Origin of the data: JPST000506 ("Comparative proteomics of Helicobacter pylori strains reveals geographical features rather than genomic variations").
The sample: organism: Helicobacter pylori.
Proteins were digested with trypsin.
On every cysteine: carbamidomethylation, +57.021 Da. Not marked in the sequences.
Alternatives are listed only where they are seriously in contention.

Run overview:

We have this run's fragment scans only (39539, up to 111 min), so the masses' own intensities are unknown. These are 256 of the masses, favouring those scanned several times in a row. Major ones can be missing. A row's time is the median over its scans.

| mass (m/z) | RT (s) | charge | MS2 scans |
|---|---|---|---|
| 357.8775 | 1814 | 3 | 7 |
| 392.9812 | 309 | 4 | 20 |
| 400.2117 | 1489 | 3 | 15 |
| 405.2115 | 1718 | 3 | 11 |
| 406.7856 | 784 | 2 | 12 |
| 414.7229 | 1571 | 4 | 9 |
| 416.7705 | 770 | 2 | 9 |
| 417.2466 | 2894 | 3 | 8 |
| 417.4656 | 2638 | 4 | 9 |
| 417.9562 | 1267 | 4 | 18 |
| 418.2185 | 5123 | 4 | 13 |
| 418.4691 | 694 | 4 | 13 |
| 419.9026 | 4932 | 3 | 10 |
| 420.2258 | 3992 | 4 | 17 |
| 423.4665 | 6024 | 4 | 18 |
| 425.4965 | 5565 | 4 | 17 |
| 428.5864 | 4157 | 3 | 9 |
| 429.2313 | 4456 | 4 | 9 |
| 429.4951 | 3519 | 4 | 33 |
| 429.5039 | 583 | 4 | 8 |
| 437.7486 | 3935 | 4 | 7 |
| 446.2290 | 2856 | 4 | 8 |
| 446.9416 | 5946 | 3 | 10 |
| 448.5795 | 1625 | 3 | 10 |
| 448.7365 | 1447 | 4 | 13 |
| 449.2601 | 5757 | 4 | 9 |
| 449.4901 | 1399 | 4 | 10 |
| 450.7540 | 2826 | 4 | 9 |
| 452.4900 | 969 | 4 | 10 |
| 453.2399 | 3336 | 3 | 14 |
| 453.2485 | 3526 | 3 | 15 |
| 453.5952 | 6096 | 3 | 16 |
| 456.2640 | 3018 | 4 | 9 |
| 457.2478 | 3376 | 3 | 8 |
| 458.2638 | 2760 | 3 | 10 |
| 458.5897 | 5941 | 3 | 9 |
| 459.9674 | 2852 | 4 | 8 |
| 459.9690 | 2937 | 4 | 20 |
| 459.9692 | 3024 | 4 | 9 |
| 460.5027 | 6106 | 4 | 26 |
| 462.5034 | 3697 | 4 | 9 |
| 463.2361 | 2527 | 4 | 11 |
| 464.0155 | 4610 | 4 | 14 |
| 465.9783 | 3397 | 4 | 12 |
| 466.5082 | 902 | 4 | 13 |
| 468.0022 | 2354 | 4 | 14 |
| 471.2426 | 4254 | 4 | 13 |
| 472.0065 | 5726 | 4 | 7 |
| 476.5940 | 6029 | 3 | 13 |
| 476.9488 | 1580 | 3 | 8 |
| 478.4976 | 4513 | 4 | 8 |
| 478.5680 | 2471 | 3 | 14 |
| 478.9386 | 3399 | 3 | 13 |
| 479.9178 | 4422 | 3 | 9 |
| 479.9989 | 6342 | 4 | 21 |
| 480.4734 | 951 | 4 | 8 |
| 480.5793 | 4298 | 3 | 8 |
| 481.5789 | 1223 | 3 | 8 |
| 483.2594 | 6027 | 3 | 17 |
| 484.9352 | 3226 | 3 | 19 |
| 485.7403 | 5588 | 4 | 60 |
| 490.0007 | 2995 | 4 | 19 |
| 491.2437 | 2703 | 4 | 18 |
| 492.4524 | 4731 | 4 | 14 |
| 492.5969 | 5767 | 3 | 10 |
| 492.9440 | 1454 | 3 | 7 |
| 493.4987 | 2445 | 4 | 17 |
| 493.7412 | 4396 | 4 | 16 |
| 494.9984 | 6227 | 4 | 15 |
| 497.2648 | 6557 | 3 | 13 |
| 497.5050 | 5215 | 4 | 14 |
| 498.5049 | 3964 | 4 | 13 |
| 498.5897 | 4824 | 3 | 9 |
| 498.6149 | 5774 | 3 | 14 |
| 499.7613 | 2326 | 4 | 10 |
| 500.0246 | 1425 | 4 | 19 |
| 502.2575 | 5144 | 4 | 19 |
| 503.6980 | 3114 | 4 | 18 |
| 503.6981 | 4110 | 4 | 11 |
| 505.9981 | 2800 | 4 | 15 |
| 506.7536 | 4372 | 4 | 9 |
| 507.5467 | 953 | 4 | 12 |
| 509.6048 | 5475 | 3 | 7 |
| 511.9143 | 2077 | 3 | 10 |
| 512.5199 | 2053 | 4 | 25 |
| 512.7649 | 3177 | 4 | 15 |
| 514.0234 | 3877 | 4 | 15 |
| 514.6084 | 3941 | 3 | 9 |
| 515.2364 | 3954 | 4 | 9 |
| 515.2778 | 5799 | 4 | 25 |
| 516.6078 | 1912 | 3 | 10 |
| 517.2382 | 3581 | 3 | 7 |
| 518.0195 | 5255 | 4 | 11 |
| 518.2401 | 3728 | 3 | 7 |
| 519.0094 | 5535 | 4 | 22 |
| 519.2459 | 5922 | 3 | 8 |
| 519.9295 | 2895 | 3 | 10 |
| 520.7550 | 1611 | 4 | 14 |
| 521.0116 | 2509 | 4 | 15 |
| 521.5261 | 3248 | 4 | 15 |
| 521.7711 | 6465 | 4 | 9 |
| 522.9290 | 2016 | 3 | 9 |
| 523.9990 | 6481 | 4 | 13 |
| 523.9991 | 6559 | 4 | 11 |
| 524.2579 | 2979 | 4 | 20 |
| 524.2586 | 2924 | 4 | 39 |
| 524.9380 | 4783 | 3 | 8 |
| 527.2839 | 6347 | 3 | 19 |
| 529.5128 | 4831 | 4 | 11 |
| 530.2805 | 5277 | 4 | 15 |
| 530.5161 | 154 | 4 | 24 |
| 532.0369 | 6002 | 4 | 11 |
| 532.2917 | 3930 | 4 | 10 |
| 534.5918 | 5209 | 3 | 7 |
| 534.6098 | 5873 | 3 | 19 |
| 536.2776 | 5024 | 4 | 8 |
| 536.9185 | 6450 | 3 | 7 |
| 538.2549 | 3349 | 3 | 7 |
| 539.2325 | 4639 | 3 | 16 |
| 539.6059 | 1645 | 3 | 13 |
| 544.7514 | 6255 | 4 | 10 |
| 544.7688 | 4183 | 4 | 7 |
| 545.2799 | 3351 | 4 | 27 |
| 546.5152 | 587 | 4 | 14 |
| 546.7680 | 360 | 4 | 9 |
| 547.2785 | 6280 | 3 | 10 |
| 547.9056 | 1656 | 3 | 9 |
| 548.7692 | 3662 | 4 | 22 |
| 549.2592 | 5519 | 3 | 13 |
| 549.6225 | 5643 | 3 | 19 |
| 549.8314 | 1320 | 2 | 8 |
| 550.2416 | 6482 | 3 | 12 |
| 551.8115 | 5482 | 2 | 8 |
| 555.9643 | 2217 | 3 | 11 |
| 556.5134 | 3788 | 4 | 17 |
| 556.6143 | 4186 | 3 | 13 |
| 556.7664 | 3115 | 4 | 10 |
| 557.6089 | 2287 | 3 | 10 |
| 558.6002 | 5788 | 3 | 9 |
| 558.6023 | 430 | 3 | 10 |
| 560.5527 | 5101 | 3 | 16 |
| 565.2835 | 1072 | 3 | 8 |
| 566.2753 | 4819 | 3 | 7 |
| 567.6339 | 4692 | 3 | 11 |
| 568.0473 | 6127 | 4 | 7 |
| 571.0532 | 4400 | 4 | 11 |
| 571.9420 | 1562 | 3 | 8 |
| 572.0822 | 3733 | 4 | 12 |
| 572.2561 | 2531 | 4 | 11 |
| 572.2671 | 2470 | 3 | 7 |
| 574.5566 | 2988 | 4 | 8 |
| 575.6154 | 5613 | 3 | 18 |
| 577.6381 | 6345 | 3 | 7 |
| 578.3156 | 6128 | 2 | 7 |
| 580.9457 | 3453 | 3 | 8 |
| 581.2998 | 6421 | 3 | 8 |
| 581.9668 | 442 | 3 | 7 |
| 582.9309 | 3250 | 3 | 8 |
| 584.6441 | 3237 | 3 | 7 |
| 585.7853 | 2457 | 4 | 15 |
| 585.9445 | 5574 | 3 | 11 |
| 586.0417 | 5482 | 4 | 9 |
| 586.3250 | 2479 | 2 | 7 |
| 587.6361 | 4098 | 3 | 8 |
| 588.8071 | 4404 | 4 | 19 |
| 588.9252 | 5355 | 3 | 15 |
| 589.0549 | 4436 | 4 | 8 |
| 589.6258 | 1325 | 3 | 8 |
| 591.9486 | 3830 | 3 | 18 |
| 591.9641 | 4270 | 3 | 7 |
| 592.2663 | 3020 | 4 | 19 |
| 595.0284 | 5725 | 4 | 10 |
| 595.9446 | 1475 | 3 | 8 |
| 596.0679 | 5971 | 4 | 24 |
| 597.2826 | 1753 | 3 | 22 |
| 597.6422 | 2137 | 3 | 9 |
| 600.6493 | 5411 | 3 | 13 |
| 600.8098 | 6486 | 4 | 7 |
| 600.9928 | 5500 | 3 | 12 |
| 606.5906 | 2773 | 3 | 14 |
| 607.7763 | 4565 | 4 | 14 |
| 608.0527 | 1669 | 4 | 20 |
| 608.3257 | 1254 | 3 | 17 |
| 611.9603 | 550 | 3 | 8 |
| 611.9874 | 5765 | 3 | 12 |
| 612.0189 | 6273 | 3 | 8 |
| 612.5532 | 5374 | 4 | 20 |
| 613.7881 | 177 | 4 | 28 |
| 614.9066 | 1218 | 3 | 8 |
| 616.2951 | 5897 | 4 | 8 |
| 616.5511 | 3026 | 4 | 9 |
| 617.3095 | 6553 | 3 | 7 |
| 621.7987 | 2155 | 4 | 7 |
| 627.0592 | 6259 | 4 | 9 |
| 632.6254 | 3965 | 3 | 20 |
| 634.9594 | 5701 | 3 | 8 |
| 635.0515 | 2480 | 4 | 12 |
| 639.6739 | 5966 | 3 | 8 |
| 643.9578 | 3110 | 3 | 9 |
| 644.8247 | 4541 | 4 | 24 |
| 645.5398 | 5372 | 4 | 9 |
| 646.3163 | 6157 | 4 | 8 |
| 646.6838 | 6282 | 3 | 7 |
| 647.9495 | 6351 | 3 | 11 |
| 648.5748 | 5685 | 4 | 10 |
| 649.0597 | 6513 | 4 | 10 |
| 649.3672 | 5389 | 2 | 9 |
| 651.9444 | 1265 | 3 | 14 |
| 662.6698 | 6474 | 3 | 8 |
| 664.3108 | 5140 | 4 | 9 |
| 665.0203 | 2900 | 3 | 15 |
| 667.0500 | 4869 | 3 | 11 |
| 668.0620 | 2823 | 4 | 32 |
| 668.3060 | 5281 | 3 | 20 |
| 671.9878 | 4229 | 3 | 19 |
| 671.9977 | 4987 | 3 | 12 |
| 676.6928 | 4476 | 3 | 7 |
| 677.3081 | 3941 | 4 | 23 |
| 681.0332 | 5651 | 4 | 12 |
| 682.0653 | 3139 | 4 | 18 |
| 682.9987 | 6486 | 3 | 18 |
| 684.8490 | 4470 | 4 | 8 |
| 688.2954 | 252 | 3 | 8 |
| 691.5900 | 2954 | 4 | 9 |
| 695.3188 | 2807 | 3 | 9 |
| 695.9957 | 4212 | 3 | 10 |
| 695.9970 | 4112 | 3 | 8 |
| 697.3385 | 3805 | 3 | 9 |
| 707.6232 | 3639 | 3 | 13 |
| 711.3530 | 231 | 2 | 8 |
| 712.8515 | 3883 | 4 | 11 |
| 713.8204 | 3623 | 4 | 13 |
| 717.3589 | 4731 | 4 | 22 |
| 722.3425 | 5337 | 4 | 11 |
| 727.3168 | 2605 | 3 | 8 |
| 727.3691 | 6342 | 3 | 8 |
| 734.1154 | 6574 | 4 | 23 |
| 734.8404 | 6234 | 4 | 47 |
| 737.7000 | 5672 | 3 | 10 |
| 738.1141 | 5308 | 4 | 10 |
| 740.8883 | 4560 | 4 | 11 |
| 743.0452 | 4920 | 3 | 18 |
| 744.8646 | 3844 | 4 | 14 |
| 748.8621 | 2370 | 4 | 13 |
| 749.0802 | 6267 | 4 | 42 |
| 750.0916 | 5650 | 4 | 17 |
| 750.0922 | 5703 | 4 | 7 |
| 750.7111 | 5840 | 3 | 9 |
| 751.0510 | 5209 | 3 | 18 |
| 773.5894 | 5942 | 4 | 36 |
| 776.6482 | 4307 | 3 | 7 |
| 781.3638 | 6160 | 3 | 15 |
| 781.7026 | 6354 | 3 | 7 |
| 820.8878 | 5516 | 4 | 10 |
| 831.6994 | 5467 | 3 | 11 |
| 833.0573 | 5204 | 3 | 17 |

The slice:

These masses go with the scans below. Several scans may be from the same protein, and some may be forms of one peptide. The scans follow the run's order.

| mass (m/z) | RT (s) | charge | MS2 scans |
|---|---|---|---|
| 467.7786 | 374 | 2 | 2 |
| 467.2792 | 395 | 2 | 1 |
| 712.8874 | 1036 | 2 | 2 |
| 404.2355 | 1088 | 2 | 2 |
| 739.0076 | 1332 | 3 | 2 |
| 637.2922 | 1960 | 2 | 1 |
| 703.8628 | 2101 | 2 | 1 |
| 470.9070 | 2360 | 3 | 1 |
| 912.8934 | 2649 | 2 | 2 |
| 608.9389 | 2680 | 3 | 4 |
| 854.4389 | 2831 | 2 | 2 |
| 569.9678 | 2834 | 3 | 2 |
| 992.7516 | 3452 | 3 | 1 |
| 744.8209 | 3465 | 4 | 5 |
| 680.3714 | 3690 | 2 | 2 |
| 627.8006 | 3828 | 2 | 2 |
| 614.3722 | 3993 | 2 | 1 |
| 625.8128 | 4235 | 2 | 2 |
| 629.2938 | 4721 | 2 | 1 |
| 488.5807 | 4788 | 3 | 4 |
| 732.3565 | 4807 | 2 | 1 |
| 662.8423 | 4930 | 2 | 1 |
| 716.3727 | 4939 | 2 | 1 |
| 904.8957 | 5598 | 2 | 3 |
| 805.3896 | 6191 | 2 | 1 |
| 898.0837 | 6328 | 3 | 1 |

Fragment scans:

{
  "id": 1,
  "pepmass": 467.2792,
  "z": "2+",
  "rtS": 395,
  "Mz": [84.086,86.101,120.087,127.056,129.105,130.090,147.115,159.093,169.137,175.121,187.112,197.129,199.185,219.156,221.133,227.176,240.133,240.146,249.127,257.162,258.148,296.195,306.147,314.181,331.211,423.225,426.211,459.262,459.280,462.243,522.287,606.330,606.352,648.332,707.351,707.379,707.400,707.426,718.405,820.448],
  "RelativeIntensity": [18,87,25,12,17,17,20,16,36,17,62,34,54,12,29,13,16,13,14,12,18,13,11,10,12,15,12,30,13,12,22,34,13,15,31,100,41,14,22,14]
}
Possible identities:
1. IITFGAGVR, 99%
Protein: Iron-regulated outer membrane protein FrpB (frpB_2, A0A7G1HNH9)
Annotated peaks:
y1 175.121
a2 199.185
b2 227.176
y2-17 257.162
internal TFG 306.147
y3-17 314.181
y3 331.211
y5 459.262
y6 606.330
y7 707.379
y8 820.448

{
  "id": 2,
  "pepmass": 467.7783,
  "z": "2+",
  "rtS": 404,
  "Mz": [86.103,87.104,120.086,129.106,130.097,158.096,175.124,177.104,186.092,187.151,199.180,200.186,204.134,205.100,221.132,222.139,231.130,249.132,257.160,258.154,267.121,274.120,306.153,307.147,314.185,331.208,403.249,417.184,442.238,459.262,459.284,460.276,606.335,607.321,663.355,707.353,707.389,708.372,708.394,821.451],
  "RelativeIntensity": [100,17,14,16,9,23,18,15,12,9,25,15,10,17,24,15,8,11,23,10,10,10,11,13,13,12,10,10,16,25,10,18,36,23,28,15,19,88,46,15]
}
Possible identities:
1. IITFGAGVR isolated at M+1, 99%
Protein: Iron-regulated outer membrane protein FrpB (frpB_2, A0A7G1HNH9)
Annotated peaks:
y1-17 158.096
y1 175.124
a2 199.180
y2-17 257.160
y3-17 314.185
y3 331.208
y5-17 442.238
y5 459.262
y6 606.335
y7 707.389
y7 isotope 708.394

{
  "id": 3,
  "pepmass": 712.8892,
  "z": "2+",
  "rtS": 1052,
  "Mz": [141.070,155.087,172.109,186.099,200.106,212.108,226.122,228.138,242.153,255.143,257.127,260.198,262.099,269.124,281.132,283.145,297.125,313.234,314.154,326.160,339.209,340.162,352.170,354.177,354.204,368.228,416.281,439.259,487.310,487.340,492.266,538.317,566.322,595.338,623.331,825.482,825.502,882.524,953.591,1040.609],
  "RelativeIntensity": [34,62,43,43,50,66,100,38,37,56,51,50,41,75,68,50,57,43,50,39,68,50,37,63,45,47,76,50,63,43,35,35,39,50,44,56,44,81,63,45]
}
Possible identities:
1. GAANASAGPGAIAGVIK, 99%
Protein: Iron-regulated outer membrane protein FrpB (frpB_2, A0A7G1HNH9)
Annotated peaks:
a3 172.109
b3 200.106
internal AGP 226.122
internal AGV 228.138
internal GAI 242.153
internal AAN 257.127
y2 260.198
internal AGPG 283.145
b4-17 297.125
b4 314.154
y4 416.281
y5 487.310
y9 825.502
y10 882.524
y11 953.591
y12 1040.609

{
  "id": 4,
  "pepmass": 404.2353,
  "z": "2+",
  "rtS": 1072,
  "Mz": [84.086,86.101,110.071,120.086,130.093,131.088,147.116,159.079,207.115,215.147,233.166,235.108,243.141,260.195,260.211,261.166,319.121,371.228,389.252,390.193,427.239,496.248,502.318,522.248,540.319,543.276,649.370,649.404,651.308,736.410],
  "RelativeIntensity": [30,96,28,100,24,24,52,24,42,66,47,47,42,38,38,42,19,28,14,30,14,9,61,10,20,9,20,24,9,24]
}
Possible identities:
1. ASFLEIK, 99%
Protein: Putative methylthiotransferase jhp_0270 (jhp_0270, Q9ZMF0) (or a close relative)
Annotated peaks:
y1-17 130.093
a2 131.088
y1 147.116
b2 159.079
y2 260.195
y3-18 371.228
y3 389.252
y4 502.318
y5 649.404
y6 736.410

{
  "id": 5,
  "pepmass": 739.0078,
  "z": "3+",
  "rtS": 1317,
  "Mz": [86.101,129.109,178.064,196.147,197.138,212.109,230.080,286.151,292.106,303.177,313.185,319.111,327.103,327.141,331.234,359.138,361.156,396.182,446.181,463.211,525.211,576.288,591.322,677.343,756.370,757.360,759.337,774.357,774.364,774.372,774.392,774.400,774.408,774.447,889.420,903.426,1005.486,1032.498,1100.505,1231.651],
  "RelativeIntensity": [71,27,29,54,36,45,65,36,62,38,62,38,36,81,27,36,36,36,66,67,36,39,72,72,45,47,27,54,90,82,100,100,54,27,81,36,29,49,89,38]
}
Possible identities:
1. QIACSLVDNNPNDPTLCQR, 90%
Protein: Iron-regulated outer membrane protein FrpB (frpB_2, A0A7G1HNH9)
Annotated peaks:
y2-17 286.151
y2 303.177
b3 313.185
internal ACS 319.111
internal CSL 361.156
y3-17 446.181
y3 463.211
y4 576.288
y5 677.343
y6-18 756.370
y6-17 757.360
y6 774.392
y7 889.420
y9 1100.505

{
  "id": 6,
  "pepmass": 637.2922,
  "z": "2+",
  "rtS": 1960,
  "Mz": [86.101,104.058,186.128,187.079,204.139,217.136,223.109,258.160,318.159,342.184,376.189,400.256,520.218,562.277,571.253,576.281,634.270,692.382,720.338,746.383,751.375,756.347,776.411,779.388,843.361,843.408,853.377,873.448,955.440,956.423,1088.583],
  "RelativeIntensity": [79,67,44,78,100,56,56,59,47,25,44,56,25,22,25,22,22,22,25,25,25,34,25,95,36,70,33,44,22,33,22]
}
Possible identities:
1. EGMLSYEM[+15.9949]LGK, 90%
Protein: Indole-3-glycerol phosphate synthase (ECC12_04140, A0A438PU41)
Annotated peaks:
y2-18 186.128
y2 204.139
y4-64 400.256
y5-17 576.281
y6 756.347
y7-64 779.388
y7 843.408

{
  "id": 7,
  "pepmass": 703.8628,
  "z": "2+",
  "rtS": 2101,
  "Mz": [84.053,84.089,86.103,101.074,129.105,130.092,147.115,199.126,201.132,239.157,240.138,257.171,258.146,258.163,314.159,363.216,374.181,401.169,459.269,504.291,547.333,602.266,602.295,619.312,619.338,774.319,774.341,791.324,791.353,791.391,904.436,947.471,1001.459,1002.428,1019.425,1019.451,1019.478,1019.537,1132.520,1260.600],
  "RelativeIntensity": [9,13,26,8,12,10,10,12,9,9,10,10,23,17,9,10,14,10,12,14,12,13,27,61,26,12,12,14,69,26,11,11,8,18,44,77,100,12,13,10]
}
Possible identities:
1. RSFIDGDLDIQK, 99%
Protein: Uncharacterized protein (HG562_05715, A0AAE7TRD6)
Annotated peaks:
y1 147.115
y2-17 258.146
a3 363.216
b3-17 374.181
b4 504.291
b5-17 602.295
b5 619.312
b7-17 774.341
b7 791.353
b8 904.436
b9-18 1001.459
b9-17 1002.428
b9 1019.478
b10 1132.520
b11 1260.600

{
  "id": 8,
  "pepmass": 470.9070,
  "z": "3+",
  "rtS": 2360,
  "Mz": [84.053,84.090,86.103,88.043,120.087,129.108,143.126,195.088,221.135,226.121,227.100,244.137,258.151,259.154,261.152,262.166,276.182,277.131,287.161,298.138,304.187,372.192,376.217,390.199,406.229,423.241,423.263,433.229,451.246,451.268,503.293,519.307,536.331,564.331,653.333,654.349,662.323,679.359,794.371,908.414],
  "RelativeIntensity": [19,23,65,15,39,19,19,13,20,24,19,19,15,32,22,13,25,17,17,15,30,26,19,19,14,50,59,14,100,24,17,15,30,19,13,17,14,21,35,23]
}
Possible identities:
1. RFFIDDNLENK, 99%
Protein: Putative methylthiotransferase jhp_0270 (jhp_0270, Q9ZMF0) (or a close relative)
Annotated peaks:
b3^2 226.121
y2-17 244.137
y2 261.152
a2 276.182
b2-17 287.161
b2 304.187
y3-18 372.192
y3 390.199
a3 423.241
b3-18 433.229
b3 451.246
y4 503.293
a4 536.331
b4 564.331
b5-17 662.323
b5 679.359
b6 794.371
b7 908.414

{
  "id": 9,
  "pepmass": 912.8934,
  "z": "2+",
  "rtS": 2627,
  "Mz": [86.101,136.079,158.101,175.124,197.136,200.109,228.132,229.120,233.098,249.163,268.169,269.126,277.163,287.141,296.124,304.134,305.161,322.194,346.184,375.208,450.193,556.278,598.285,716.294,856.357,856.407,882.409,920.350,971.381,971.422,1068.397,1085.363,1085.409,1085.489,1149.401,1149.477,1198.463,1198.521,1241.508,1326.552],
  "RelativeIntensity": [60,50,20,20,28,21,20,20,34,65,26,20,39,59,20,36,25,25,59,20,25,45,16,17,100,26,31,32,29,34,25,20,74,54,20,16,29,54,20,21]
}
Possible identities:
1. IYSAQINDGM[+15.9949]CYAFR, 99%
Protein: Uncharacterized protein (HG562_05715, A0AAE7TRD6)
Annotated peaks:
immonium Y 136.079
y1 175.124
a2 249.163
internal SAQ-18 269.126
b2 277.163
internal SAQ 287.141
y2-17 305.161
y2 322.194
b3-18 346.184
y4 556.278
y5 716.294
y14^2 856.357
y7 920.350
y8-64 971.422
y9 1149.477

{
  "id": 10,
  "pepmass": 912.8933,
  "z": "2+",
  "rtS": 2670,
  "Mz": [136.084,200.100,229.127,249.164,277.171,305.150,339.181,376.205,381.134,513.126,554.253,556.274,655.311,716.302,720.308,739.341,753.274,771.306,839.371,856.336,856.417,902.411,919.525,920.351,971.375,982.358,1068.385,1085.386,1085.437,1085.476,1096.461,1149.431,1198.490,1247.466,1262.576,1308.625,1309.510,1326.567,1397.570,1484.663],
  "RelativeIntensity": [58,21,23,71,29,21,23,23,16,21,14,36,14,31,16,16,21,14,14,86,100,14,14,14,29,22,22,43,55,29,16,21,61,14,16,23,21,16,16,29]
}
The same precursor as scan 9. Recurring here: that scan's y4, y5 and y7.
Possible identities:
1. IYSAQINDGM[+15.9949]CYAFR, 90%
Protein: Uncharacterized protein (HG562_05715, A0AAE7TRD6)
Annotated peaks:
y2-17 305.150
y4 556.274
y5 716.302
y14^2 856.336
y7 920.351
y8-64 971.375
y9 1149.431
y10-64 1198.490
y11-64 1326.567

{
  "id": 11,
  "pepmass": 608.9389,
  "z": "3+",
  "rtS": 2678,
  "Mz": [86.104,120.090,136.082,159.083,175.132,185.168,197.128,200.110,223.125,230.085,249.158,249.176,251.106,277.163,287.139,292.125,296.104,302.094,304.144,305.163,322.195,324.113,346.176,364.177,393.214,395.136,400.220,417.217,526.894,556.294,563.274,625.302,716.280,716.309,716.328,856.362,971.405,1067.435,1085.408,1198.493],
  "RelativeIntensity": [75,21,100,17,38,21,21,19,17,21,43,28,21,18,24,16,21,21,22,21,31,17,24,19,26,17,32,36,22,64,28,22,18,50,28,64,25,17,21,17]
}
Same neutral mass as scan 9, at another charge. Shared peaks include that scan's b2, y2 and y14^2.
Possible identities:
1. IYSAQINDGM[+15.9949]CYAFR, 99%
Protein: Uncharacterized protein (HG562_05715, A0AAE7TRD6)
Annotated peaks:
a2 249.158
b2 277.163
internal SAQ 287.139
y2-17 305.163
y2 322.195
b3-18 346.176
b3 364.177
y3 393.214
internal CYA 395.136
internal SAQI 400.220
b4-18 417.217
y4 556.294
b5 563.274
y5 716.328
y14^2 856.362
y8-64 971.405

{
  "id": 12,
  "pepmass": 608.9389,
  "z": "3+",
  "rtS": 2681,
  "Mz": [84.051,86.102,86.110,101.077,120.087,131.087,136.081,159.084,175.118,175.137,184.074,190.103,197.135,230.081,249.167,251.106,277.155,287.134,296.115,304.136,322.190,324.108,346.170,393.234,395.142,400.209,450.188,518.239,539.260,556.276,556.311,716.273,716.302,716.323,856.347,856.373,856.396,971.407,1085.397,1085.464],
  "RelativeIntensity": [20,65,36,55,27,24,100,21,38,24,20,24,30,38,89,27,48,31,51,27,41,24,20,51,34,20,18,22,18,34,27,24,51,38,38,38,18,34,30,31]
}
Same precursor as scan 11 and at about the same time. Shared peaks include that scan's b2, y2, y5 and y14^2.
Possible identities:
1. IYSAQINDGM[+15.9949]CYAFR, 99%
Protein: Uncharacterized protein (HG562_05715, A0AAE7TRD6)
Annotated peaks:
y1 175.118
a2 249.167
b2 277.155
internal SAQ 287.134
y2 322.190
b3-18 346.170
y3 393.234
internal CYA 395.142
y4-17 539.260
y4 556.276
y5 716.323
y14^2 856.373
y8-64 971.407
y9-64 1085.464

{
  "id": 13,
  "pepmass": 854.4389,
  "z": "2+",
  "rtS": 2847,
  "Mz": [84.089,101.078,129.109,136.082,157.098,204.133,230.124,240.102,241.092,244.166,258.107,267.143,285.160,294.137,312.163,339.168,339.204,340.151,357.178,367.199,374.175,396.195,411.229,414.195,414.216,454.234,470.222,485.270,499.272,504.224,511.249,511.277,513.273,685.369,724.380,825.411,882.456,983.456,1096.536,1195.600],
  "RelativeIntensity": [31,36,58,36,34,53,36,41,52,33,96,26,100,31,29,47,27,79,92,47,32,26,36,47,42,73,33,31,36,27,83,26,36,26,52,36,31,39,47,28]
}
Possible identities:
1. GVQEVVLTGTNVGSYGK, 99%
Protein: Putative methylthiotransferase jhp_0270 (jhp_0270, Q9ZMF0) (or a close relative)
Annotated peaks:
b2 157.098
y2 204.133
internal QE-18 240.102
internal QE 258.107
b3-18 267.143
b3 285.160
internal VQE-18 339.168
internal VQE 357.178
y3 367.199
b4-18 396.195
b4 414.195
y4 454.234
a5 485.270
y5 511.249
b5 513.273
y7 724.380
y8 825.411
y9 882.456
y10 983.456
y11 1096.536
y12 1195.600

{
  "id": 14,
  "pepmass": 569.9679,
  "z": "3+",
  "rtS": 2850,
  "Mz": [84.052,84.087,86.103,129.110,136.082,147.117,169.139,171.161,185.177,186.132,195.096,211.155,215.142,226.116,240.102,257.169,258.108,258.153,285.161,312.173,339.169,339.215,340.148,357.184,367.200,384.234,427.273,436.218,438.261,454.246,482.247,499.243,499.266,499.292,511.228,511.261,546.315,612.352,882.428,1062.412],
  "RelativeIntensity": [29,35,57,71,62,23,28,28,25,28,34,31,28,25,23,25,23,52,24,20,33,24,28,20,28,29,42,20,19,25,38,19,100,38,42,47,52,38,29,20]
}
Same neutral mass as scan 13, in a different charge state and at about the same time. The peaks in common include that scan's b3, y3 and y5.
Possible identities:
1. GVQEVVLTGTNVGSYGK, 90%
Protein: Putative methylthiotransferase jhp_0270 (jhp_0270, Q9ZMF0) (or a close relative)
Annotated peaks:
y1 147.117
a3 257.169
b3 285.161
y3 367.200
y4-18 436.218
y4 454.246
y5 511.261
b6 612.352
y9 882.428

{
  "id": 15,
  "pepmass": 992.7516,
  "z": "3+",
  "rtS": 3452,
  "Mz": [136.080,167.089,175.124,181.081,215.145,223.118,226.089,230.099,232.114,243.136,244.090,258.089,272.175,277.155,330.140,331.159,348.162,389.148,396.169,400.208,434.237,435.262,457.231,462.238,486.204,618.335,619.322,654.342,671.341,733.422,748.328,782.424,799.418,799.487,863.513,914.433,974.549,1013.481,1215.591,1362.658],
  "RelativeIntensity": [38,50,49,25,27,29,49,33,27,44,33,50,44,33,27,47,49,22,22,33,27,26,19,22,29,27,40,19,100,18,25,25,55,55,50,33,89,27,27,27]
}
Possible identities:
1. ENYPCVEGGYCTPSFSDVDKPSSQPR, 90%
Protein: Iron-regulated outer membrane protein FrpB (frpB_2, A0A7G1HNH9)
Annotated peaks:
y1 175.124
b2-18 226.089
b2 244.090
y2 272.175
b3-18 389.148
y7^2 400.208
b4-18 486.204
y6-17 654.342
y6 671.341
y7-17 782.424
y7 799.418
y8 914.433
y11 1215.591
y12 1362.658

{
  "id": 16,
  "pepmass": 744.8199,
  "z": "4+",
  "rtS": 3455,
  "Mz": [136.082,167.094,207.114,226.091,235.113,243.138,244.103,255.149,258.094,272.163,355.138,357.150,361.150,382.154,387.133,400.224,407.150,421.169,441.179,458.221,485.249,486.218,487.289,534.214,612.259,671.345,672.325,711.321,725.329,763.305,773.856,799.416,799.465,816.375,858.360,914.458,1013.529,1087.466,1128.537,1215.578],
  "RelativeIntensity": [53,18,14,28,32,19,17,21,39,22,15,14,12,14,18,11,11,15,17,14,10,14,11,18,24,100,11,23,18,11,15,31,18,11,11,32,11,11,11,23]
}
Possible identities:
1. ENYPCVEGGYCTPSFSDVDKPSSQPR, 90%
Protein: Iron-regulated outer membrane protein FrpB (frpB_2, A0A7G1HNH9)
Annotated peaks:
y2-17 255.149
y2 272.163
internal PCV 357.150
y3 400.224
b3 407.150
internal DVDK 458.221
b4-18 486.218
internal PSFSD 534.214
y6 671.345
y13^2 725.329
b6 763.305
y14^2 773.856
y7 799.465
y8 914.458
y9 1013.529
y10 1128.537
y11 1215.578

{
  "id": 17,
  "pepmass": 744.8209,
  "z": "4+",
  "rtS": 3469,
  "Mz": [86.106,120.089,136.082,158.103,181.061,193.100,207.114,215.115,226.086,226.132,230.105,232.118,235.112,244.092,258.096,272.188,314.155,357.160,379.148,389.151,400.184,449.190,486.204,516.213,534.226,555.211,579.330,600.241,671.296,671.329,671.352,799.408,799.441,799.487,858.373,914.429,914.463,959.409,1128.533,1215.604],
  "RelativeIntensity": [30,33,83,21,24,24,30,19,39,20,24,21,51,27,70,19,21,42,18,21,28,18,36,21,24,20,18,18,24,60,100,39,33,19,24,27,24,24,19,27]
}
Same precursor as scan 16 and at about the same time. Recurring here: that scan's y6, y8, y10 and y11.
Possible identities:
1. ENYPCVEGGYCTPSFSDVDKPSSQPR, 60%
2. something else, 40%
Protein: Iron-regulated outer membrane protein FrpB (frpB_2, A0A7G1HNH9), if the peptide is right
Annotated peaks:
b2-18 226.086
b2 244.092
internal PCV 357.160
a3 379.148
b3-18 389.151
internal PSSQ 400.184
b4-18 486.204
internal PSFSD 534.226
internal PCVEGG 600.241
y6 671.352
y7 799.441
y8 914.463
y10 1128.533
y11 1215.604

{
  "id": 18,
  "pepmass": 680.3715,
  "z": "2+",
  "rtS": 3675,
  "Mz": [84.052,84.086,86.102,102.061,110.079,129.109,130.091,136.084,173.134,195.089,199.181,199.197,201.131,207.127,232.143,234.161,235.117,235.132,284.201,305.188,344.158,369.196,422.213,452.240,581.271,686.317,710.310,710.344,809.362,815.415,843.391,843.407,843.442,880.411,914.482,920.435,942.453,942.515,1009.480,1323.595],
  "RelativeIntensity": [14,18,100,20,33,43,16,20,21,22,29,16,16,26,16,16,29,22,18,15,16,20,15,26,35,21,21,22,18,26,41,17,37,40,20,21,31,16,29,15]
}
Possible identities:
1. SDRELLEVIASK, 90%
Protein: a variant or close relative of Putative methylthiotransferase jhp_0270 (jhp_0270, Q9ZMF0)
Annotated peaks:
y1-17 130.091
y3 305.188
b7^2 422.213
a7 815.415
b7 843.407
a8 914.482
b8 942.515

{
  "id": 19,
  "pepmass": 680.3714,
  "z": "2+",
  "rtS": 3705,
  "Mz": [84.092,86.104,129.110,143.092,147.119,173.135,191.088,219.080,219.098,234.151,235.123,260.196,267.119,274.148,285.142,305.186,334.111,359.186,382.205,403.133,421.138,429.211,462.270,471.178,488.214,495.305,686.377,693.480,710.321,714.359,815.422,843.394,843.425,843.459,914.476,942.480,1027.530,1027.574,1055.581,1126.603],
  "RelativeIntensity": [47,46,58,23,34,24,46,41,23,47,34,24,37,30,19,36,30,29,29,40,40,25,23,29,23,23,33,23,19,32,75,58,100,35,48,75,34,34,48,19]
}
Possible identities:
1. SDRELLEVIASK, 99%
Protein: a variant or close relative of Putative methylthiotransferase jhp_0270 (jhp_0270, Q9ZMF0)
Annotated peaks:
y1 147.119
y2 234.151
y3 305.186
b4-17 471.178
b4 488.214
b6 714.359
a7 815.422
b7 843.425
b8 942.480
a9 1027.574
b9 1055.581
b10 1126.603

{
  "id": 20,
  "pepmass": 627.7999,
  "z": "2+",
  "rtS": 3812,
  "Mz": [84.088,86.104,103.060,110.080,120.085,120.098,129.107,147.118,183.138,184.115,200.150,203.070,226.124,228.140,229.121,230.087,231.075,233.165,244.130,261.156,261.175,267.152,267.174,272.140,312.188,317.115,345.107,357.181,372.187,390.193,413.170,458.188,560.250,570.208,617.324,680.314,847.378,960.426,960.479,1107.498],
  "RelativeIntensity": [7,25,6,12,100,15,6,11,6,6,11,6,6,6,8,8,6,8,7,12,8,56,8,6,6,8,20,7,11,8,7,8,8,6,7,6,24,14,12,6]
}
Possible identities:
1. FFIDDNLENK, 99%
Protein: Putative methylthiotransferase jhp_0270 (jhp_0270, Q9ZMF0) (or a close relative)
Annotated peaks:
a1 120.085
y1 147.118
internal ID 229.121
y2-17 244.130
y2 261.156
a2 267.152
internal DDN 345.107
internal NLE 357.181
y3-18 372.187
y3 390.193
internal IDDN 458.188
y5 617.324
y7 847.378
y8 960.479
y9 1107.498

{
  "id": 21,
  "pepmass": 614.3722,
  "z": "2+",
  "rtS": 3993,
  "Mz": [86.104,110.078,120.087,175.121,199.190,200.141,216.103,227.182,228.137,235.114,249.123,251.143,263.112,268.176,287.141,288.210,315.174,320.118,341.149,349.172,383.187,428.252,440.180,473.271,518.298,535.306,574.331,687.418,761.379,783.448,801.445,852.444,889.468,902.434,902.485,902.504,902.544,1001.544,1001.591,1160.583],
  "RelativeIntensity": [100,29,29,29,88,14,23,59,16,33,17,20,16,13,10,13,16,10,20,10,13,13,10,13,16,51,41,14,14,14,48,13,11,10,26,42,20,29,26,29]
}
Possible identities:
1. LIVTNLSQAIR, 99%
Protein: Iron-regulated outer membrane protein FrpB (frpB_2, A0A7G1HNH9)
Annotated peaks:
y1 175.121
a2 199.190
b2 227.182
internal SQA 287.141
y2 288.210
internal VTN 315.174
internal IVTN 428.252
y5 574.331
y6 687.418
y7-18 783.448
y7 801.445
y8 902.504
y9 1001.591

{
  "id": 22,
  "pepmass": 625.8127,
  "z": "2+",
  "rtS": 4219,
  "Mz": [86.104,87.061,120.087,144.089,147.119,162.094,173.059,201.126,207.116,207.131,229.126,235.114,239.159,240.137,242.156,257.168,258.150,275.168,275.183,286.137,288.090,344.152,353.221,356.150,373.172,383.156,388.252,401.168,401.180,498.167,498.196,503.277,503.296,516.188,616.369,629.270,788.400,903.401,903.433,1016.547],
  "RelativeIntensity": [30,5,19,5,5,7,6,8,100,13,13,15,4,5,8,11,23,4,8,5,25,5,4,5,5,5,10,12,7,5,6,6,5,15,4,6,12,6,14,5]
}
Possible identities:
1. SFIDGDLDIQK, 99%
Protein: Uncharacterized protein (HG562_05715, A0AAE7TRD6)
Annotated peaks:
a2 207.116
b2 235.114
y2-17 258.150
y2 275.168
internal IDG 286.137
y3 388.252
internal IDGD 401.168
y4 503.277
y5 616.369
y7 788.400
y8 903.433
y9 1016.547

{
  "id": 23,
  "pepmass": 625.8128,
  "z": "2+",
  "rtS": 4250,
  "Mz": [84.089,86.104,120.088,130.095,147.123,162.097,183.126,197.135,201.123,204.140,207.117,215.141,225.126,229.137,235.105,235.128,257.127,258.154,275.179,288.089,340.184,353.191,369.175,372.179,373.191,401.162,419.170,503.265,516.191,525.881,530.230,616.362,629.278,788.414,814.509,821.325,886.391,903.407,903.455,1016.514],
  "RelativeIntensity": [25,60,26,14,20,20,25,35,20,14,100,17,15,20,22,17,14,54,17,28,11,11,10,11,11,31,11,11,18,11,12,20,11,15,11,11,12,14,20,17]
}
Same precursor as scan 22. Recurring here: scan 22's y4, y5 and y7.
Possible identities:
1. SFIDGDLDIQK, 99%
Protein: Uncharacterized protein (HG562_05715, A0AAE7TRD6)
Annotated peaks:
a2 207.117
b2 235.105
y2-17 258.154
y2 275.179
internal IDGD 401.162
y4 503.265
y5 616.362
y7 788.414
y8-17 886.391
y8 903.455
y9 1016.514

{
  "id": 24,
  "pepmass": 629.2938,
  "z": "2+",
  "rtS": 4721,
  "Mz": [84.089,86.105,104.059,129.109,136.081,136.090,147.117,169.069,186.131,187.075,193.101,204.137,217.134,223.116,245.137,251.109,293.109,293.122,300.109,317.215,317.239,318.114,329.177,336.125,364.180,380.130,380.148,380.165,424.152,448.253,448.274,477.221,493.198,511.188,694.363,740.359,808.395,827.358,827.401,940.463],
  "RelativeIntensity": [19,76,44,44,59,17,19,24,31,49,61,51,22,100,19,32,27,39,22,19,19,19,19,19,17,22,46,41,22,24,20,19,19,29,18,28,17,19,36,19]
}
Compared with scan 6, the neutral mass is about 16.00 Da lighter. The peaks in common include that scan's y2. Moved by the same mass: scan 6's y6 to 740.359, y7 to 827.401.
Possible identities:
1. EGMLSYEMLGK, 99%
Protein: Indole-3-glycerol phosphate synthase (ECC12_04140, A0A438PU41)
Annotated peaks:
y1 147.117
b2 187.075
y2 204.137
b3-18 300.109
y3 317.215
b3 318.114
internal SYE 380.148
internal YEM 424.152
y4 448.253
internal SYEM 511.188
y6 740.359
y7 827.401
y8 940.463

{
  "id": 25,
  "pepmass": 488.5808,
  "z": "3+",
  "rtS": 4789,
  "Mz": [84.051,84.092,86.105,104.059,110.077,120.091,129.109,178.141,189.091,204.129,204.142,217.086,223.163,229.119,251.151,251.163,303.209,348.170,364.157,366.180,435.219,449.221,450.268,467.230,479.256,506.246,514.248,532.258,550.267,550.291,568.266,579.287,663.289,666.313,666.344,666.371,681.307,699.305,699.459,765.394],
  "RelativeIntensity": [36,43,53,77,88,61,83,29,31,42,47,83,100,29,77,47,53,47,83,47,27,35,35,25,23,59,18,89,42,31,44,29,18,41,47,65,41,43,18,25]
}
Possible identities:
1. HLDTTMVSEFVGK, 99%
Protein: Putative methylthiotransferase jhp_0270 (jhp_0270, Q9ZMF0) (or a close relative)
Annotated peaks:
y2 204.129
a2 223.163
b2 251.151
y3 303.209
b3-18 348.170
b3 366.180
b4-18 449.221
y4 450.268
b4 467.230
b5-18 550.267
b5 568.266
y6 666.344
b6-18 681.307
b6 699.305
y7 765.394

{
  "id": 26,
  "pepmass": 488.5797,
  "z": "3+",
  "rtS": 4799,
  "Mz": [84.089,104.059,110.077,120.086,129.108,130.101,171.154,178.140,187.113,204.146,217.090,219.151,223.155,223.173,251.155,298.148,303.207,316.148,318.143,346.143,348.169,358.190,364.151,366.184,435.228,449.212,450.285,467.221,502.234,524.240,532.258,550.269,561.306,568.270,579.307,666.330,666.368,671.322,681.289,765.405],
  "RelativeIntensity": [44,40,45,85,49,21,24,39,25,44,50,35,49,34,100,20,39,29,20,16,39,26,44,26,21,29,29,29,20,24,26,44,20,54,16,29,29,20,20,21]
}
The same precursor as scan 25 and at about the same time. The peaks in common include that scan's b2, b3, b4, b5, y3, y6 and y7.
Possible identities:
1. HLDTTMVSEFVGK, 99%
Protein: Putative methylthiotransferase jhp_0270 (jhp_0270, Q9ZMF0) (or a close relative)
Annotated peaks:
y2-17 187.113
a2 223.155
b2 251.155
y3 303.207
internal VSE 316.148
internal MVS 318.143
internal SEF-18 346.143
b3-18 348.169
internal SEF 364.151
b3 366.184
b4-18 449.212
y4 450.285
b4 467.221
b5-18 550.269
y5-18 561.306
b5 568.270
y5 579.307
y6 666.330
b6-18 681.289
y7 765.405

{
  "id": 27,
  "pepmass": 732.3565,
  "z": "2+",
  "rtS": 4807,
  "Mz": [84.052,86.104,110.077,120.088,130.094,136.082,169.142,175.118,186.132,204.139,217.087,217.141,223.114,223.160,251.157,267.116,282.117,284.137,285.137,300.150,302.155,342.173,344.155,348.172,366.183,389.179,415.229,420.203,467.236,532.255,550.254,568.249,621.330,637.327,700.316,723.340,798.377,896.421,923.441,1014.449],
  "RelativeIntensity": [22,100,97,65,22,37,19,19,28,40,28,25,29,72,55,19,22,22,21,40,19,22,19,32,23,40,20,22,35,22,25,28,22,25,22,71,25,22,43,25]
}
Same neutral mass as scan 25, at another charge and at about the same time. Shared peaks include that scan's b2, b3 and b4.
Possible identities:
1. HLDTTMVSEFVGK, 99%
Protein: Putative methylthiotransferase jhp_0270 (jhp_0270, Q9ZMF0) (or a close relative)
Annotated peaks:
a1 110.077
y2 204.139
a2 223.160
b2 251.157
b3-18 348.172
b3 366.183
b4 467.236
b5-18 550.254
prec-18^2 723.340
b7 798.377
y8 896.421
b9 1014.449

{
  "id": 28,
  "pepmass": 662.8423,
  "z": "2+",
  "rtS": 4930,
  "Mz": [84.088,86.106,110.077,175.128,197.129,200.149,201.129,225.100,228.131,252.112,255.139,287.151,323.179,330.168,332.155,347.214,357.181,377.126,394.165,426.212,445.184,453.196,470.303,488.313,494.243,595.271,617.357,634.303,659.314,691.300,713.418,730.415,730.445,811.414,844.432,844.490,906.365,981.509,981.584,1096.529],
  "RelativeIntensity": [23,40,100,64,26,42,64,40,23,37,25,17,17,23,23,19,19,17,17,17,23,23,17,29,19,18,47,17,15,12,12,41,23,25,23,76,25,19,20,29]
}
Possible identities:
1. DIDHNIESIIR, 99%
Protein: Formamidase (amiF, Q9ZJY8)
Annotated peaks:
a2 201.129
internal IES 330.168
internal NIE 357.181
y4-18 470.303
y4 488.313
y5 617.357
b6-17 691.300
y6-17 713.418
y6 730.445
y7 844.490
b8-18 906.365

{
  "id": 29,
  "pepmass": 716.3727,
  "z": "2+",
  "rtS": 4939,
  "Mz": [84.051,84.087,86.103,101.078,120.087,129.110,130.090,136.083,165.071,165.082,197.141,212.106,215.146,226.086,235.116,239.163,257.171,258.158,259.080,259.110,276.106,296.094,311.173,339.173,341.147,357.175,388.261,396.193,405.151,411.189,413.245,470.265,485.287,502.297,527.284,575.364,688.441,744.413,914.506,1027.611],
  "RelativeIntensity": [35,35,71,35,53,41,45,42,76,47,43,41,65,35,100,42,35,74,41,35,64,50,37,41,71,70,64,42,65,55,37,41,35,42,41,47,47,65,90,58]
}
Possible identities:
1. M[+15.9949]QEIGILENLQK, 99%
Protein: Indole-3-glycerol phosphate synthase (ECC12_04140, A0A438PU41)
Annotated peaks:
y1-17 130.090
b2-64 212.106
b2-17 259.080
b2 276.106
b3-64 341.147
internal LEN 357.175
y3 388.261
b3 405.151
internal EIGI 413.245
internal ILEN 470.265
y4-17 485.287
y4 502.297
y6 744.413
y8 914.506
y9 1027.611

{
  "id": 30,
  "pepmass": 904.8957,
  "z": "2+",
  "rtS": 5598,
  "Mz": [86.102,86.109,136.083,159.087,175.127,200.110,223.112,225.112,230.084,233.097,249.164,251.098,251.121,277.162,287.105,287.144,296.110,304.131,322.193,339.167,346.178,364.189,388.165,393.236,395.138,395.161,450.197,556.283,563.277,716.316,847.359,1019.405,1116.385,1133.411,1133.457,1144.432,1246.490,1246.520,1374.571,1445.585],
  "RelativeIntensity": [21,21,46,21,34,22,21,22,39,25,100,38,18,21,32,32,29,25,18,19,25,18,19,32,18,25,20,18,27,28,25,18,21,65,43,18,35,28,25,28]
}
Compared with scan 10, the neutral mass is about 16.00 Da lighter. Shared peaks include that scan's y4 and y5. Shifted by that mass: scan 10's y9 to 1133.457.
Possible identities:
1. IYSAQINDGMCYAFR, 99%
Protein: Uncharacterized protein (HG562_05715, A0AAE7TRD6)
Annotated peaks:
a2 249.164
internal YS 251.098
b2 277.162
y2 322.193
b3-18 346.178
b3 364.189
y3 393.236
internal CYA 395.138
internal YSAQ 450.197
y4 556.283
b5 563.277
y5 716.316
y6 847.359
y8 1019.405
y9-17 1116.385
y9 1133.457
y10 1246.520
y11 1374.571
y12 1445.585

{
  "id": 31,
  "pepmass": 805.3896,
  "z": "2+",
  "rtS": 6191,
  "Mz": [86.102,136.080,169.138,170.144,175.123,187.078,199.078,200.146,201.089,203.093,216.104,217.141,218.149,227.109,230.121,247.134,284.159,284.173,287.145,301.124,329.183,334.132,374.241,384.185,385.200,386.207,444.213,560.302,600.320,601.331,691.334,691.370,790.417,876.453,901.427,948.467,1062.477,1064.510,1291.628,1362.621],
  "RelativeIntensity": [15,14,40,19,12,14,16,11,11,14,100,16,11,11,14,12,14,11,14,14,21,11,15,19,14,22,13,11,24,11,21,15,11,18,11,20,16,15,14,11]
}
Possible identities:
1. TNLFDTQVMGENLK, 90%
Protein: Putative methylthiotransferase jhp_0270 (jhp_0270, Q9ZMF0)
Annotated peaks:
b2-17 199.078
b2 216.104
b3 329.183
y3 374.241
internal DTQV 444.213
y5 560.302
y6 691.334
y7 790.417
b8-18 901.427

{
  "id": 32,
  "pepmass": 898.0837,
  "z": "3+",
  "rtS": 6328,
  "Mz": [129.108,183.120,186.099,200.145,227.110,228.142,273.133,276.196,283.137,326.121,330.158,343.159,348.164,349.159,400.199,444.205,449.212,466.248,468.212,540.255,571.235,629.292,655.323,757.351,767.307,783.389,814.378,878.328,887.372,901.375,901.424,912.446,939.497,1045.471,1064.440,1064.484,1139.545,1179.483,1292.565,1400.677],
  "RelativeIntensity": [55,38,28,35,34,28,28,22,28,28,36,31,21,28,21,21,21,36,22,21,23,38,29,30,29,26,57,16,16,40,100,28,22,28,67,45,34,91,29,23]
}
Possible identities:
1. NIKPEVGSNAEFNIDYSGQYFSGR, 90%
Protein: a variant or close relative of Iron-regulated outer membrane protein FrpB (frpB_2, A0A7G1HNH9)
Annotated peaks:
a2 200.145
b2 228.142
internal NID 343.159
y4-17 449.212
y4 466.248
y5 629.292
y6 757.351
y7 814.378
y8 901.424
b9 939.497
y9 1064.484
b11 1139.545
y10 1179.483
y11 1292.565
b13 1400.677

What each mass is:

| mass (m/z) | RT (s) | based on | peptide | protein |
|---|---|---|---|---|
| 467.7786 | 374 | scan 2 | IITFGAGVR isolated at M+1 | Iron-regulated outer membrane protein FrpB (A0A7G1HNH9) |
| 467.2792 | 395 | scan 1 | IITFGAGVR | Iron-regulated outer membrane protein FrpB (A0A7G1HNH9) |
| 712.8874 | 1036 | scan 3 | GAANASAGPGAIAGVIK | Iron-regulated outer membrane protein FrpB (A0A7G1HNH9) |
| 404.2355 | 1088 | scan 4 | ASFLEIK | jhp_0270 (or a close relative) |
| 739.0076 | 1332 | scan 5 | QIACSLVDNNPNDPTLCQR | Iron-regulated outer membrane protein FrpB (A0A7G1HNH9) |
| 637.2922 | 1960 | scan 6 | EGMLSYEM[+15.9949]LGK | Indole-3-glycerol phosphate synthase (A0A438PU41) |
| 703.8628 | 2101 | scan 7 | RSFIDGDLDIQK | Uncharacterized protein (A0AAE7TRD6) |
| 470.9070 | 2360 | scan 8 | RFFIDDNLENK | jhp_0270 (or a close relative) |
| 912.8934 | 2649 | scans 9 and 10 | IYSAQINDGM[+15.9949]CYAFR | Uncharacterized protein (A0AAE7TRD6) |
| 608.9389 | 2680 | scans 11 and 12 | IYSAQINDGM[+15.9949]CYAFR | Uncharacterized protein (A0AAE7TRD6) |
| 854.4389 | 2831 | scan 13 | GVQEVVLTGTNVGSYGK | jhp_0270 (or a close relative) |
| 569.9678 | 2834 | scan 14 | GVQEVVLTGTNVGSYGK | jhp_0270 (or a close relative) |
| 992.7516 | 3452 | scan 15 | ENYPCVEGGYCTPSFSDVDKPSSQPR | Iron-regulated outer membrane protein FrpB (A0A7G1HNH9) |
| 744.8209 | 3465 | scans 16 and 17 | ENYPCVEGGYCTPSFSDVDKPSSQPR | Iron-regulated outer membrane protein FrpB (A0A7G1HNH9) |
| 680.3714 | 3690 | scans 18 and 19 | SDRELLEVIASK | a variant or close relative of jhp_0270 |
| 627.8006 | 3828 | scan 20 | FFIDDNLENK | jhp_0270 (or a close relative) |
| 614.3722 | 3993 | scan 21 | LIVTNLSQAIR | Iron-regulated outer membrane protein FrpB (A0A7G1HNH9) |
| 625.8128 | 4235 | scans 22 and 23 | SFIDGDLDIQK | Uncharacterized protein (A0AAE7TRD6) |
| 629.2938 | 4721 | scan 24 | EGMLSYEMLGK | Indole-3-glycerol phosphate synthase (A0A438PU41) |
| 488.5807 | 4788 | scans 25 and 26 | HLDTTMVSEFVGK | jhp_0270 (or a close relative) |
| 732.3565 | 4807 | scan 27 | HLDTTMVSEFVGK | jhp_0270 (or a close relative) |
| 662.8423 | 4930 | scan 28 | DIDHNIESIIR | amiF |
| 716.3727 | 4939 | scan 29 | M[+15.9949]QEIGILENLQK | Indole-3-glycerol phosphate synthase (A0A438PU41) |
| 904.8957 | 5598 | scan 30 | IYSAQINDGMCYAFR | Uncharacterized protein (A0AAE7TRD6) |
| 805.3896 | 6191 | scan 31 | TNLFDTQVMGENLK | jhp_0270 |
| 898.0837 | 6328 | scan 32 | NIKPEVGSNAEFNIDYSGQYFSGR | a variant or close relative of Iron-regulated outer membrane protein FrpB (A0A7G1HNH9) |

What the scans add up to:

- Scans 1, 2, 3, 5, 15, 16, 21 and 32: 6 peptides of Iron-regulated outer membrane protein FrpB (frpB_2, A0A7G1HNH9) or of its close relatives. Scan 17 may belong here too.
- Scans 4, 8, 13, 14, 18, 19, 20, 25, 26, 27 and 31: 7 peptides of Putative methylthiotransferase jhp_0270 (jhp_0270, Q9ZMF0) or of its close relatives.
- Scans 6, 24 and 29: 2 peptides of Indole-3-glycerol phosphate synthase (ECC12_04140, A0A438PU41). These scans cover residues 1-12 and 18-28 of its 185 residues.
- Scans 7, 9, 10, 11, 12, 22, 23 and 30: 3 peptides of Uncharacterized protein (HG562_05715, A0AAE7TRD6). These scans cover residues 27-38 and 92-106 of its 183 residues.